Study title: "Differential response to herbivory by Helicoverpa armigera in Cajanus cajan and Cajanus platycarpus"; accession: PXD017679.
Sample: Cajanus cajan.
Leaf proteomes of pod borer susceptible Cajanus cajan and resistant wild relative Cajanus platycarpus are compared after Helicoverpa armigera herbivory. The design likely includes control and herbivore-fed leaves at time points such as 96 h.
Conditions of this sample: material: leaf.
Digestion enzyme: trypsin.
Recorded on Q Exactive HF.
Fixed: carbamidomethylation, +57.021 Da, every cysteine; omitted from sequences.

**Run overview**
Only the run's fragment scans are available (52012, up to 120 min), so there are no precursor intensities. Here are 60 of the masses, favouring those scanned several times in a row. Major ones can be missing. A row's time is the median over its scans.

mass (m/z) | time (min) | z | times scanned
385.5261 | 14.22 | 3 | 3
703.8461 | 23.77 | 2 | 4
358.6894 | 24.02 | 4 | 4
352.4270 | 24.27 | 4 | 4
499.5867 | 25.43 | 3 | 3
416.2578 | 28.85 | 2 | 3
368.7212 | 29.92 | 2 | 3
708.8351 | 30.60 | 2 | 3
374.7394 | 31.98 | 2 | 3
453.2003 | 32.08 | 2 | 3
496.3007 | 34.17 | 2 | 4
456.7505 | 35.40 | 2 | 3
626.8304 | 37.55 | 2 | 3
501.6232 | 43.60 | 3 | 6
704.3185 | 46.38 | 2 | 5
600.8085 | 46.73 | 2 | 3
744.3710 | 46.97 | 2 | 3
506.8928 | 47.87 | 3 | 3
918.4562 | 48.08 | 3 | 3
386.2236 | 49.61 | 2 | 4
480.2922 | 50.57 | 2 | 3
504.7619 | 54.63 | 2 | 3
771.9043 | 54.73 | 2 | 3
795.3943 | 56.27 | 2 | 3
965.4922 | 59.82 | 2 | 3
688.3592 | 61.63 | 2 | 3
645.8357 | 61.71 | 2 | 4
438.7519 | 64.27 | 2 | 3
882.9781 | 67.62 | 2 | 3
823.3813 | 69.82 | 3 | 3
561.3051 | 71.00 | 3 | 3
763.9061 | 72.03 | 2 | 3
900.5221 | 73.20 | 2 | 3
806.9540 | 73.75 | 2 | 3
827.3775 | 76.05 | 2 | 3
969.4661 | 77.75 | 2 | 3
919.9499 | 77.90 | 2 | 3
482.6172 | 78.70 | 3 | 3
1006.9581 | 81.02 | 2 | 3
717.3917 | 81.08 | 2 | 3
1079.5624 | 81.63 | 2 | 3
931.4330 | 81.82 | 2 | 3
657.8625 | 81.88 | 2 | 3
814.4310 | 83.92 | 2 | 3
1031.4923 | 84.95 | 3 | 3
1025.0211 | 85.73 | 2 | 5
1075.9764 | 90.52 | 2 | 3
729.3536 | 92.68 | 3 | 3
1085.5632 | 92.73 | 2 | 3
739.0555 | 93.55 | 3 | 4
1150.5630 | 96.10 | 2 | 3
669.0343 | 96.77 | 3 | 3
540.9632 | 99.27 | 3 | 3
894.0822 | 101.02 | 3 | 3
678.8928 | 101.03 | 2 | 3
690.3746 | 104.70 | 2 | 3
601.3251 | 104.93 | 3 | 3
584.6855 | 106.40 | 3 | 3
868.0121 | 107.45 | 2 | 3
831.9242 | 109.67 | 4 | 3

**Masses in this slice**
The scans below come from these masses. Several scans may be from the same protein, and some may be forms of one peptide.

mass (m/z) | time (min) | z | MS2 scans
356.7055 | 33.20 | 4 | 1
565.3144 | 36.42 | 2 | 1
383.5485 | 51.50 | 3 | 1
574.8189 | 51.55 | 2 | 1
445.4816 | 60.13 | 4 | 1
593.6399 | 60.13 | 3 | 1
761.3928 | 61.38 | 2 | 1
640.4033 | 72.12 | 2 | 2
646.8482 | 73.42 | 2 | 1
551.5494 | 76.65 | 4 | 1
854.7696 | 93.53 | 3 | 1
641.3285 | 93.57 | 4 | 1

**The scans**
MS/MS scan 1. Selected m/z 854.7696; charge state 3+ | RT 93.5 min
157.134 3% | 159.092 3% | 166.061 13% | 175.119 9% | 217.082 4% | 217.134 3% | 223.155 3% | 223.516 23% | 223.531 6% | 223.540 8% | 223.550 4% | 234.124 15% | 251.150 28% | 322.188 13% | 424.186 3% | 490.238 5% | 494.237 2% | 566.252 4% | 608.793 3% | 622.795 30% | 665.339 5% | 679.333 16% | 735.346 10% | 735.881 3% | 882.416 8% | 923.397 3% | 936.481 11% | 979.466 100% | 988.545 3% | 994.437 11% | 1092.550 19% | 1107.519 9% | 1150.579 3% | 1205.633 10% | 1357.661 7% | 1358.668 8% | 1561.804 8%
Peaks accounted for: 159.09 (W immonium), 175.12 (y1), 223.16 (a2), 251.15 (b2), 322.19 (b3), 490.24 (y8^2+), 494.24 (int(VQEH)), 622.80 (b11^2+), 679.33 (b12^2+), 735.35 (y6), 735.88 (b13^2+), 882.42 (y7), 979.47 (y8), 1092.55 (y9), 1205.63 (y10), 1357.66 (b12), 1358.67 (b12 M+1), 1561.80 (y14)
Proposed peptide: IHAWVQEHGGELIIPFSCALER [0.90]

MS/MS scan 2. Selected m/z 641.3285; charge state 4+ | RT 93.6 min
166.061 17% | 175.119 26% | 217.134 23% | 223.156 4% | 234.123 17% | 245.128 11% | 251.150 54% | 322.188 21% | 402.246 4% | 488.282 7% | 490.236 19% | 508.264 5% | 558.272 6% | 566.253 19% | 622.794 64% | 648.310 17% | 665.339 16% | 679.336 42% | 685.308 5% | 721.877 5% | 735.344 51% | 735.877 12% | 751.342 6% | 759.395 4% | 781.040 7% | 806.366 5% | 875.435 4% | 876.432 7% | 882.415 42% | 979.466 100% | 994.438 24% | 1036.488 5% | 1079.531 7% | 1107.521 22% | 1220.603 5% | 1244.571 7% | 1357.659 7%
Same neutral mass as scan 1, in a different charge state and at about the same time. Recurring here: scan 1's b12, b12^2+, b13^2+, y1, y6, y7, y8 and y8^2+.
Peaks accounted for: 175.12 (y1), 217.13 (int(PF-CO)), 223.16 (a2), 245.13 (int(PF)), 251.15 (b2), 322.19 (b3), 488.28 (y4), 490.24 (y8^2+), 508.26 (b4), 558.27 (b10^2+), 622.79 (b11^2+), 648.31 (y5), 679.34 (b12^2+), 735.34 (y6), 735.88 (b13^2+), 882.42 (y7), 979.47 (y8), 1244.57 (b11), 1357.66 (b12)
Proposed peptide: IHAWVQEHGGELIIPFSCALER [0.99]

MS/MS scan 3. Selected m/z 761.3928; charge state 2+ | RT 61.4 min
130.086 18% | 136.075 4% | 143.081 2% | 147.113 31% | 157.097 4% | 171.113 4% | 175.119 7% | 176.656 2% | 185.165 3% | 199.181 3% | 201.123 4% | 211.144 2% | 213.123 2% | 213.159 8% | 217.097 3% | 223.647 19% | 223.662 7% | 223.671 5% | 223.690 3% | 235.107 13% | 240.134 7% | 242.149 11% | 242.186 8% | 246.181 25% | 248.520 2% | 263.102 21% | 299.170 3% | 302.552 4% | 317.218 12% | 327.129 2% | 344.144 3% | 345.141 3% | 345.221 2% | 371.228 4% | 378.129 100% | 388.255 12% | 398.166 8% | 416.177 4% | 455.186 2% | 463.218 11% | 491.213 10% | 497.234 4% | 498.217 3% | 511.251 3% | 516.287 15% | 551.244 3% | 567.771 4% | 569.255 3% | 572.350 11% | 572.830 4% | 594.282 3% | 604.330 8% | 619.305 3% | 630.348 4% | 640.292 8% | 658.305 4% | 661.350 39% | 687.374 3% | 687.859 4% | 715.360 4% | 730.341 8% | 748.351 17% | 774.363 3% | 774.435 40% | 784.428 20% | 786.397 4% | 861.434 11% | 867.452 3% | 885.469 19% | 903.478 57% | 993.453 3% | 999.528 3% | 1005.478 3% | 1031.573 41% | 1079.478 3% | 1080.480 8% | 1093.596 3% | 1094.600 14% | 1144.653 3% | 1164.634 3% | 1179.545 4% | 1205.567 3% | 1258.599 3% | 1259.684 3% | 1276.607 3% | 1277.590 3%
Peaks accounted for: 130.09 (y1-NH3), 143.08 (int(AA)), 147.11 (y1), 171.11 (int(LG)), 235.11 (a2), 242.15 (int(AAV)), 242.19 (int(LK)), 246.18 (y2), 263.10 (b2), 317.22 (y3), 344.14 (int(DDL)), 345.14 (int(GSEA)), 371.23 (y4-NH3), 378.13 (b3), 388.26 (y4), 463.22 (a4), 491.21 (b4), 516.29 (y10^2+), 567.77 (b10^2+), 572.83 (y11^2+), 594.28 (b11-H2O^2+), 604.33 (y6), 619.31 (b5), 630.35 (y12^2+), 661.35 (y7), 687.86 (y13^2+), 730.34 (b6-H2O), 748.35 (b6), 774.44 (y8), 861.43 (b7), 885.47 (y9-H2O), 903.48 (y9), 1031.57 (y10), 1144.65 (y11), 1205.57 (b11), 1258.60 (b12-H2O), 1259.68 (y12), 1276.61 (b12)
Proposed peptide: FDDLKELGSEAAVK [0.99]

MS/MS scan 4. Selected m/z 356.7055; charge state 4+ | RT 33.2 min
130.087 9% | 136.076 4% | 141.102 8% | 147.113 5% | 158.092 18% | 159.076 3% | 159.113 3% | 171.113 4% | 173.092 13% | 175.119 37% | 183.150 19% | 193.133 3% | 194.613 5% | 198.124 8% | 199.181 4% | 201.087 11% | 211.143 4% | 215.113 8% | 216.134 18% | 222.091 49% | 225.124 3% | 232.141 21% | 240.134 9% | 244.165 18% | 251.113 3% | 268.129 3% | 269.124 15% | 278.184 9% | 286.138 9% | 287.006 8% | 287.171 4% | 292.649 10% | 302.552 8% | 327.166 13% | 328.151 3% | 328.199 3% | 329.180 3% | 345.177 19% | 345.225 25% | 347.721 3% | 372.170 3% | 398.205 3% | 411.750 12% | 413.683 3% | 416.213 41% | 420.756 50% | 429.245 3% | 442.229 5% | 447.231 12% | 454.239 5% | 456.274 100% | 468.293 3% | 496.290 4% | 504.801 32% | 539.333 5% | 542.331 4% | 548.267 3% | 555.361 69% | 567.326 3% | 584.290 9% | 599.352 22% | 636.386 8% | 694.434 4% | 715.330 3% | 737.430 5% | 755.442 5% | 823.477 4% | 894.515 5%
Peaks accounted for: 158.09 (y1-NH3), 171.11 (int(LG)), 173.09 (b3^2+), 175.12 (y1), 183.15 (int(PI-CO)), 198.12 (b2-H2O), 201.09 (int(EA)), 211.14 (int(PI)), 215.11 (y2-NH3), 216.13 (b2), 232.14 (y2), 240.13 (int(APA)), 278.18 (y5^2+), 327.17 (b3-H2O), 328.15 (b3-NH3), 328.20 (y3-NH3), 329.18 (int(KEA)), 345.18 (b3), 345.23 (y3), 347.72 (y6-NH3^2+), 398.21 (b4-H2O), 411.75 (y7-H2O^2+), 416.21 (b4), 420.76 (y7^2+), 454.24 (int(PAER)), 456.27 (y8^2+), 496.29 (y9-NH3^2+), 504.80 (y9^2+), 555.36 (y5), 694.43 (y6-NH3), 823.48 (y7-NH3), 894.52 (y8-NH3)
Proposed peptide: SKEAPAERPILGR [0.99]

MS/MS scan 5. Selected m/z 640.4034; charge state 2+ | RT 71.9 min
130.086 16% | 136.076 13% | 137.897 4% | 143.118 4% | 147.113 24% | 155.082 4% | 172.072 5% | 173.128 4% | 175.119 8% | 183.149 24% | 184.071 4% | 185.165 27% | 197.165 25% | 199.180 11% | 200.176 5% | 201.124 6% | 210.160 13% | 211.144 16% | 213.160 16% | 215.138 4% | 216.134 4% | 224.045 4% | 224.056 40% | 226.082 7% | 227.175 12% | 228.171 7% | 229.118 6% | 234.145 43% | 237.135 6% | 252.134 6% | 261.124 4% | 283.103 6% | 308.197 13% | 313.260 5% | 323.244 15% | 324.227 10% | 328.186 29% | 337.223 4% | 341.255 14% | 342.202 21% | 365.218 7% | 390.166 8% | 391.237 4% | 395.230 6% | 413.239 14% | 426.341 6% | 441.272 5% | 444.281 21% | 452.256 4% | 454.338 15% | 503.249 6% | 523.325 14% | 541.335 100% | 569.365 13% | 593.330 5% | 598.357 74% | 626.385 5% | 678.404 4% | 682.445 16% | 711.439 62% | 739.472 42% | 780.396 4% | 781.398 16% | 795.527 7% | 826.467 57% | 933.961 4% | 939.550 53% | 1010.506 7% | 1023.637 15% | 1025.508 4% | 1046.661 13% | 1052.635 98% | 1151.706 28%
Peaks accounted for: nothing assigned
Proposed peptide: unidentified

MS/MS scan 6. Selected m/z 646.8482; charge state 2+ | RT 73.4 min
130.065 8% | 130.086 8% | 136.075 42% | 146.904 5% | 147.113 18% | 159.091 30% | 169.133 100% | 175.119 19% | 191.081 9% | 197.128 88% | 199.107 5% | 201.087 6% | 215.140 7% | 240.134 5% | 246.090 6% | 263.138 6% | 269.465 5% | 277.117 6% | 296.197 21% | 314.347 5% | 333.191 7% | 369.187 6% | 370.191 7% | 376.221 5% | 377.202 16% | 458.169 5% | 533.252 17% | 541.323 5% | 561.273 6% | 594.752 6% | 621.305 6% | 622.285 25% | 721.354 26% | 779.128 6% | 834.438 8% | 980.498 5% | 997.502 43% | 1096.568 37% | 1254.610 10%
Peaks accounted for: 130.09 (y1-NH3), 136.08 (Y immonium), 147.11 (y1), 169.13 (a2), 197.13 (b2), 246.09 (int(NM)), 263.14 (int(VY)), 296.20 (b3), 376.22 (int(VYL)), 377.20 (y3), 622.29 (y5), 721.35 (y6), 834.44 (y7), 997.50 (y8), 1096.57 (y9)
Proposed peptide: PVVYLVNMTEK [0.99]

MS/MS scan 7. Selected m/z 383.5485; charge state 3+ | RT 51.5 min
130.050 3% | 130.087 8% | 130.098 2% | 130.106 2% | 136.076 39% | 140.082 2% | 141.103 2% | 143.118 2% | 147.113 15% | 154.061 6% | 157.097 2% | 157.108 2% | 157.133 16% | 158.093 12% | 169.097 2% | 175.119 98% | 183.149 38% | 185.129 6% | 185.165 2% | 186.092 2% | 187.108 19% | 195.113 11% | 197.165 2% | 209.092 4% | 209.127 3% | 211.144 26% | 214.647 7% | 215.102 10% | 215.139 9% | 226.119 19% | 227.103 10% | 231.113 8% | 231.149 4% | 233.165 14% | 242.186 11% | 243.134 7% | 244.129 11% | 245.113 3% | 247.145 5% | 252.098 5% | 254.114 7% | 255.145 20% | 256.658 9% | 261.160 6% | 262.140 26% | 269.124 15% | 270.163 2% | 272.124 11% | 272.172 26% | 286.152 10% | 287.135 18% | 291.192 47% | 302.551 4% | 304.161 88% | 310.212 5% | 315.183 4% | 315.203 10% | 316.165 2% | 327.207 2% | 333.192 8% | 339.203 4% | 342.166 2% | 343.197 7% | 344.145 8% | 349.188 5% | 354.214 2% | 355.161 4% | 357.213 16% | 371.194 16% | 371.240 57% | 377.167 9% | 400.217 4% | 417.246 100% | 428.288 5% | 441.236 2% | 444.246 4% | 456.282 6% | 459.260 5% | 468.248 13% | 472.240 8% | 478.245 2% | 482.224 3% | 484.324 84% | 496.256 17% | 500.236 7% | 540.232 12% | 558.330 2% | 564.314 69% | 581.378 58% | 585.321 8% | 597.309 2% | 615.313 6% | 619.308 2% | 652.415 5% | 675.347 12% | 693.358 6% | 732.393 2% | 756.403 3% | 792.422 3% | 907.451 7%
Peaks accounted for: 157.11 (y1-H2O), 158.09 (y1-NH3), 175.12 (y1), 209.13 (y3^2+), 242.19 (b2), 286.15 (y2-H2O), 287.14 (y2-NH3), 304.16 (y2), 339.20 (b3-H2O), 343.20 (int(KDV)), 344.15 (int(DVE)), 357.21 (b3), 400.22 (y3-NH3), 417.25 (y3), 428.29 (a4), 456.28 (b4), 472.24 (int(KDVE)), 564.31 (y4), 585.32 (b5), 675.35 (y5-H2O), 693.36 (y5), 732.39 (b6), 792.42 (y6), 907.45 (y7)
Proposed peptide: LKDVEFIER [0.99]

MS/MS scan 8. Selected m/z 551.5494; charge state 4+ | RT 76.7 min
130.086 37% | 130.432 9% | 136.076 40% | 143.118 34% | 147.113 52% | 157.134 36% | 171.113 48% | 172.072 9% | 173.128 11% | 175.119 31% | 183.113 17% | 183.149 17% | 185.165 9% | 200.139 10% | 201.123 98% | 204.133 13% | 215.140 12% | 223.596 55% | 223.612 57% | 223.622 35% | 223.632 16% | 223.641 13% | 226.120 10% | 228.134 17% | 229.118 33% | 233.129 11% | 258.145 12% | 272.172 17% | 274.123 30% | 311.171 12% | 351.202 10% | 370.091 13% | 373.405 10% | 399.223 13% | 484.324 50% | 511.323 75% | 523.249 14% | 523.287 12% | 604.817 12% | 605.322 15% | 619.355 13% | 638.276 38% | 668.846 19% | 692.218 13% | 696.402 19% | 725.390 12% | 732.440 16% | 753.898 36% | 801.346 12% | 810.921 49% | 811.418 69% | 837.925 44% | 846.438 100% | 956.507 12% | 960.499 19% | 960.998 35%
Peaks accounted for: 136.08 (Y immonium), 143.12 (a2), 171.11 (b2), 175.12 (y1), 272.17 (y2), 399.22 (b4), 523.29 (y8^2+), 604.82 (y9^2+), 605.32 (y9^2+ M+1), 668.85 (y10^2+), 725.39 (y11^2+), 753.90 (y12^2+), 810.92 (y13^2+), 811.42 (y13^2+ M+1), 846.44 (y14^2+), 960.50 (y16^2+), 961.00 (y16^2+ M+1)
Proposed peptide: VAIDIANGLQYIHEHTRPR [0.99]

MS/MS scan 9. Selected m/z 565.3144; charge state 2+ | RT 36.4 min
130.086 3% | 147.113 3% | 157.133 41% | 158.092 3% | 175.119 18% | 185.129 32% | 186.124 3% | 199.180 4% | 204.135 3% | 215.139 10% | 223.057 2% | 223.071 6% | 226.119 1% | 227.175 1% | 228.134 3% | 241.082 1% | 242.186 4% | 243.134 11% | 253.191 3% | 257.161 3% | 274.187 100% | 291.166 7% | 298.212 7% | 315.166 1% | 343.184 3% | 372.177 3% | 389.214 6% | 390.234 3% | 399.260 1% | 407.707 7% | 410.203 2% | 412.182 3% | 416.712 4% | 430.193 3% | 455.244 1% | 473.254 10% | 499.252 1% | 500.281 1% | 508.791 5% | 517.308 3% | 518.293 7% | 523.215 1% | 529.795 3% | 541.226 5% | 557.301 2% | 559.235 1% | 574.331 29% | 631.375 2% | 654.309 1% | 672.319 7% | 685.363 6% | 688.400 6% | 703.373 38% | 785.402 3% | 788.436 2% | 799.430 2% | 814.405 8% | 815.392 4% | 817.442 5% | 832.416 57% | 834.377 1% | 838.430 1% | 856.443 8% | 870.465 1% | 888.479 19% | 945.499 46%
Peaks accounted for: 157.13 (a2), 158.09 (y1-NH3), 175.12 (y1), 185.13 (b2), 186.12 (int(GK)), 199.18 (int(LL-CO)), 215.14 (int(LE-CO)), 227.18 (int(LL)), 243.13 (int(LE)), 257.16 (y2-NH3), 274.19 (y2), 298.21 (b3), 315.17 (int(EGK)), 343.18 (y6-H2O^2+), 372.18 (int(LEE)), 389.21 (y3), 407.71 (y7-H2O^2+), 416.71 (y7^2+), 430.19 (int(EGKD)), 473.25 (y8^2+), 500.28 (y4-NH3), 517.31 (y4), 529.80 (y9^2+), 557.30 (y5-NH3), 574.33 (y5), 685.36 (y6-H2O), 703.37 (y6), 814.41 (y7-H2O), 815.39 (y7-NH3), 832.42 (y7), 838.43 (b8-H2O), 856.44 (b8), 945.50 (y8)
Proposed peptide: ALLEEGKDVR [0.99]

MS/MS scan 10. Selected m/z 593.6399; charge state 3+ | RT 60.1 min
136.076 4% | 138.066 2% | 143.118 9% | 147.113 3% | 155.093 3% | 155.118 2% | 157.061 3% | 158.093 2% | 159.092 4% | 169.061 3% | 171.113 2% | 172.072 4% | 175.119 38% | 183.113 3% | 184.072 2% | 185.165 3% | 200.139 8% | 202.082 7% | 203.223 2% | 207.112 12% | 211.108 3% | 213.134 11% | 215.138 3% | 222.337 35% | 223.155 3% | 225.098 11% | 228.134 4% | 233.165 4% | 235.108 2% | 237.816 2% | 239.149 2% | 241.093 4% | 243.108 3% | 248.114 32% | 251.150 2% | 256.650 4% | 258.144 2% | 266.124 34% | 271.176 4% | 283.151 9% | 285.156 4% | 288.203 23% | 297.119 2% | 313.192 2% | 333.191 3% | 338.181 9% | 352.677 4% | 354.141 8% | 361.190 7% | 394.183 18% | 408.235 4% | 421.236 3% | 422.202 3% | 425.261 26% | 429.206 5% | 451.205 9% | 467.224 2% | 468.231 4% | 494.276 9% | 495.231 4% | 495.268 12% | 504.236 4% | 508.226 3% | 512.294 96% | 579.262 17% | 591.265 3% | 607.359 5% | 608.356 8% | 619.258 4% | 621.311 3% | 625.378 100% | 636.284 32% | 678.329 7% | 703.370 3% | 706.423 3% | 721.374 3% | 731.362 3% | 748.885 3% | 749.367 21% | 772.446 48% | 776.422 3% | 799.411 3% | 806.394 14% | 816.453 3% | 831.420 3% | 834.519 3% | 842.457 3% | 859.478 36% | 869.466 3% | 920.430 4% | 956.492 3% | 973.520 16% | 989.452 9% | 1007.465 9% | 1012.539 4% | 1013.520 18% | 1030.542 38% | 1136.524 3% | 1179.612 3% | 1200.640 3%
Peaks accounted for: 143.12 (int(GL-CO)), 158.09 (y1-NH3), 171.11 (int(GL)), 172.07 (int(GN)), 175.12 (y1), 184.07 (int(NS-H2O)), 202.08 (int(NS)), 207.11 (int(SF-CO)), 213.13 (y3^2+), 223.16 (int(HI-CO)), 225.10 (int(SH)), 228.13 (int(GLG)), 235.11 (int(SF)), 243.11 (int(GQG)), 248.11 (b3-H2O), 251.15 (int(HI)), 256.65 (y4^2+), 266.12 (b3), 271.18 (y2-NH3), 285.16 (int(LGN)), 288.20 (y2), 313.19 (y5^2+), 338.18 (int(LSH)), 394.18 (b4), 408.24 (y3-NH3), 421.24 (y7-H2O^2+), 425.26 (y3), 451.21 (b5), 495.23 (b11-H2O^2+), 495.27 (y4-NH3), 504.24 (b11^2+), 512.29 (y4), 579.26 (b6), 608.36 (y5-NH3), 619.26 (b7-NH3), 625.38 (y5), 636.28 (b7), 721.37 (a8), 731.36 (b8-H2O), 748.89 (y14-NH3^2+), 749.37 (b8), 772.45 (y6), 806.39 (b9), 842.46 (y7-NH3), 859.48 (y7), 920.43 (b10), 956.49 (y8-NH3), 973.52 (y8), 989.45 (b11-H2O), 1007.47 (b11), 1012.54 (y9-H2O), 1013.52 (y9-NH3), 1030.54 (y9), 1136.52 (b12-H2O), 1200.64 (y11)
Proposed peptide: GAHQGQGLGNSFLSHIR [0.99]

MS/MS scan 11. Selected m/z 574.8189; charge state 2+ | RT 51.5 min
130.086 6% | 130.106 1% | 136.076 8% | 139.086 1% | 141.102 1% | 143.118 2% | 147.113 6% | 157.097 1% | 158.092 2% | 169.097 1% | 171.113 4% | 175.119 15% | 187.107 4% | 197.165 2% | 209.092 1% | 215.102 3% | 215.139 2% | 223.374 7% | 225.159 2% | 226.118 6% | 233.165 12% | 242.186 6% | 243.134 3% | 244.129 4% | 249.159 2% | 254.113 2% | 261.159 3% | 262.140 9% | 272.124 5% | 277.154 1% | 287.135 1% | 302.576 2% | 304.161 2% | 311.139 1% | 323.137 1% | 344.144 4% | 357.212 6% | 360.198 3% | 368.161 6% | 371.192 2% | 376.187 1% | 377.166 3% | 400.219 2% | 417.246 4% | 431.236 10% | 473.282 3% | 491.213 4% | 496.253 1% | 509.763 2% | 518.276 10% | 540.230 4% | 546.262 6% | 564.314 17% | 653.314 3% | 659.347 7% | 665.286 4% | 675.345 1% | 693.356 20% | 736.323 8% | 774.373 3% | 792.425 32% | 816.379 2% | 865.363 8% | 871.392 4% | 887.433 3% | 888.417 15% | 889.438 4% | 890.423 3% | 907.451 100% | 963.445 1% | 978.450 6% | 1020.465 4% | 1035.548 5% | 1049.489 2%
The same neutral mass as scan 7, in a different charge state and at about the same time. Shared peaks include that scan's b3, y1, y2, y3, y4, y5, y6 and y7.
Peaks accounted for: 158.09 (y1-NH3), 175.12 (y1), 187.11 (int(DV-CO)), 215.10 (int(DV)), 215.14 (int(IE-CO)), 225.16 (b2-NH3), 233.17 (int(FI-CO)), 242.19 (b2), 243.13 (int(IE)), 244.13 (int(KD)), 261.16 (int(FI)), 287.14 (y2-NH3), 304.16 (y2), 344.14 (int(DVE)), 357.21 (b3), 376.19 (int(VEF)), 400.22 (y3-NH3), 417.25 (y3), 491.21 (int(DVEF)), 509.76 (y8-NH3^2+), 518.28 (y8^2+), 564.31 (y4), 675.35 (y5-H2O), 693.36 (y5), 792.43 (y6), 889.44 (y7-H2O), 890.42 (y7-NH3), 907.45 (y7), 1035.55 (y8)
Proposed peptide: LKDVEFIER [0.99]
Another precursor seems to contribute: KGFYLYDDK (2+, m/z 574.79): 147.11 (y1), 262.14 (y2), 377.17 (y3), 496.25 (b4), 540.23 (y4), 653.31 (y5), 816.38 (y6), 887.43 (b7), 963.45 (y7), 1020.47 (y8)

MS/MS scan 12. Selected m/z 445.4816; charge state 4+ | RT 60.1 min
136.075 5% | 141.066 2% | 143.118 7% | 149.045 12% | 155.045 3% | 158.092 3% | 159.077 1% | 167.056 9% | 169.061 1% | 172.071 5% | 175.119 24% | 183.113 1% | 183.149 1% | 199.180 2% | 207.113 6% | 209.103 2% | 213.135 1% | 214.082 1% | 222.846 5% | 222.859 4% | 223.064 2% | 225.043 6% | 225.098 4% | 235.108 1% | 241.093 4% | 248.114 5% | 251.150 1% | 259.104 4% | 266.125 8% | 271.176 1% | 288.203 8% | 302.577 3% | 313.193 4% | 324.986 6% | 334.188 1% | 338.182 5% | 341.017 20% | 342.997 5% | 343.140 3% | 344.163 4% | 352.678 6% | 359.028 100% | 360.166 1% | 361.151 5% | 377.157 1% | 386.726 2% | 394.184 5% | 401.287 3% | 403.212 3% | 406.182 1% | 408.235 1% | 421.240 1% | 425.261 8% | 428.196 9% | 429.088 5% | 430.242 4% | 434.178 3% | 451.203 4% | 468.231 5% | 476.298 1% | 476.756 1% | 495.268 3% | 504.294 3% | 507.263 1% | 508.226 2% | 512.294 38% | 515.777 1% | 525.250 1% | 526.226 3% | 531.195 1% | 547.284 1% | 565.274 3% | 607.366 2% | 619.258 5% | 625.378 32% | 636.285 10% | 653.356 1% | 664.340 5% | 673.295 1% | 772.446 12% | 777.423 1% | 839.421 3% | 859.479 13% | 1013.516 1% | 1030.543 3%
Same neutral mass as scan 10, at another charge and at about the same time. Shared peaks include that scan's y3, y3^2+, y4, y5, y5^2+, y6, y7 and y9.
Peaks accounted for: 158.09 (y1-NH3), 172.07 (int(GN)), 175.12 (y1), 207.11 (int(SF-CO)), 209.10 (int(AH)), 213.14 (y3^2+), 225.10 (int(SH)), 235.11 (int(SF)), 241.09 (int(GNS-H2O)), 248.11 (b3-H2O), 251.15 (int(HI)), 259.10 (int(GNS)), 266.13 (b3), 271.18 (y2-NH3), 288.20 (y2), 313.19 (y5^2+), 338.18 (int(LSH)), 377.16 (b4-NH3), 386.73 (y6^2+), 394.18 (b4), 408.24 (y3-NH3), 421.24 (y7-H2O^2+), 425.26 (y3), 430.24 (y7^2+), 434.18 (b5-NH3), 451.20 (b5), 495.27 (y4-NH3), 507.26 (y9-NH3^2+), 512.29 (y4), 515.78 (y9^2+), 607.37 (y5-H2O), 619.26 (b7-NH3), 625.38 (y5), 636.29 (b7), 772.45 (y6), 859.48 (y7), 1013.52 (y9-NH3), 1030.54 (y9)
Proposed peptide: GAHQGQGLGNSFLSHIR [0.99]

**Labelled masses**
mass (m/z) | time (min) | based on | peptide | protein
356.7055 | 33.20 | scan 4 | SKEAPAERPILGR | Obg-like ATPase 1 (A0A151T625)
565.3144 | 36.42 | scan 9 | ALLEEGKDVR | Obg-like ATPase 1 (A0A151T625)
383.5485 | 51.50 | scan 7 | LKDVEFIER | Obg-like ATPase 1 (A0A151T625)
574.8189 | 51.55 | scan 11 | LKDVEFIER | Obg-like ATPase 1 (A0A151T625)
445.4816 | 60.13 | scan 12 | GAHQGQGLGNSFLSHIR | Obg-like ATPase 1 (A0A151T625)
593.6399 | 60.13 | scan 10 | GAHQGQGLGNSFLSHIR | Obg-like ATPase 1 (A0A151T625)
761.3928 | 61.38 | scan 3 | FDDLKELGSEAAVK | Obg-like ATPase 1 (A0A151T625)
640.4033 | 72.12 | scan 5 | not assigned | -
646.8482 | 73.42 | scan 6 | PVVYLVNMTEK | Obg-like ATPase 1 (A0A151T625)
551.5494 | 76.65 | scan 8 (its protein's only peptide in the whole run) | VAIDIANGLQYIHEHTRPR | LRR receptor-like serine/threonine-protein kinase At5g48740 family (A0A151R6P9) (rests on one peptide)
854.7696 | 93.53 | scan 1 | IHAWVQEHGGELIIPFSCALER | Obg-like ATPase 1 (A0A151T625)
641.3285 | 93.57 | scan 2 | IHAWVQEHGGELIIPFSCALER | Obg-like ATPase 1 (A0A151T625)

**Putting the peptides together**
- Scans 1, 2, 3, 4, 6, 7, 9, 10, 11 and 12: 7 peptides of Obg-like ATPase 1 (KK1_017023, A0A151T625). These scans cover residues 8-20, 101-117, 156-164, 193-202, 224-234, 247-268 and 361-374 of its 406 residues.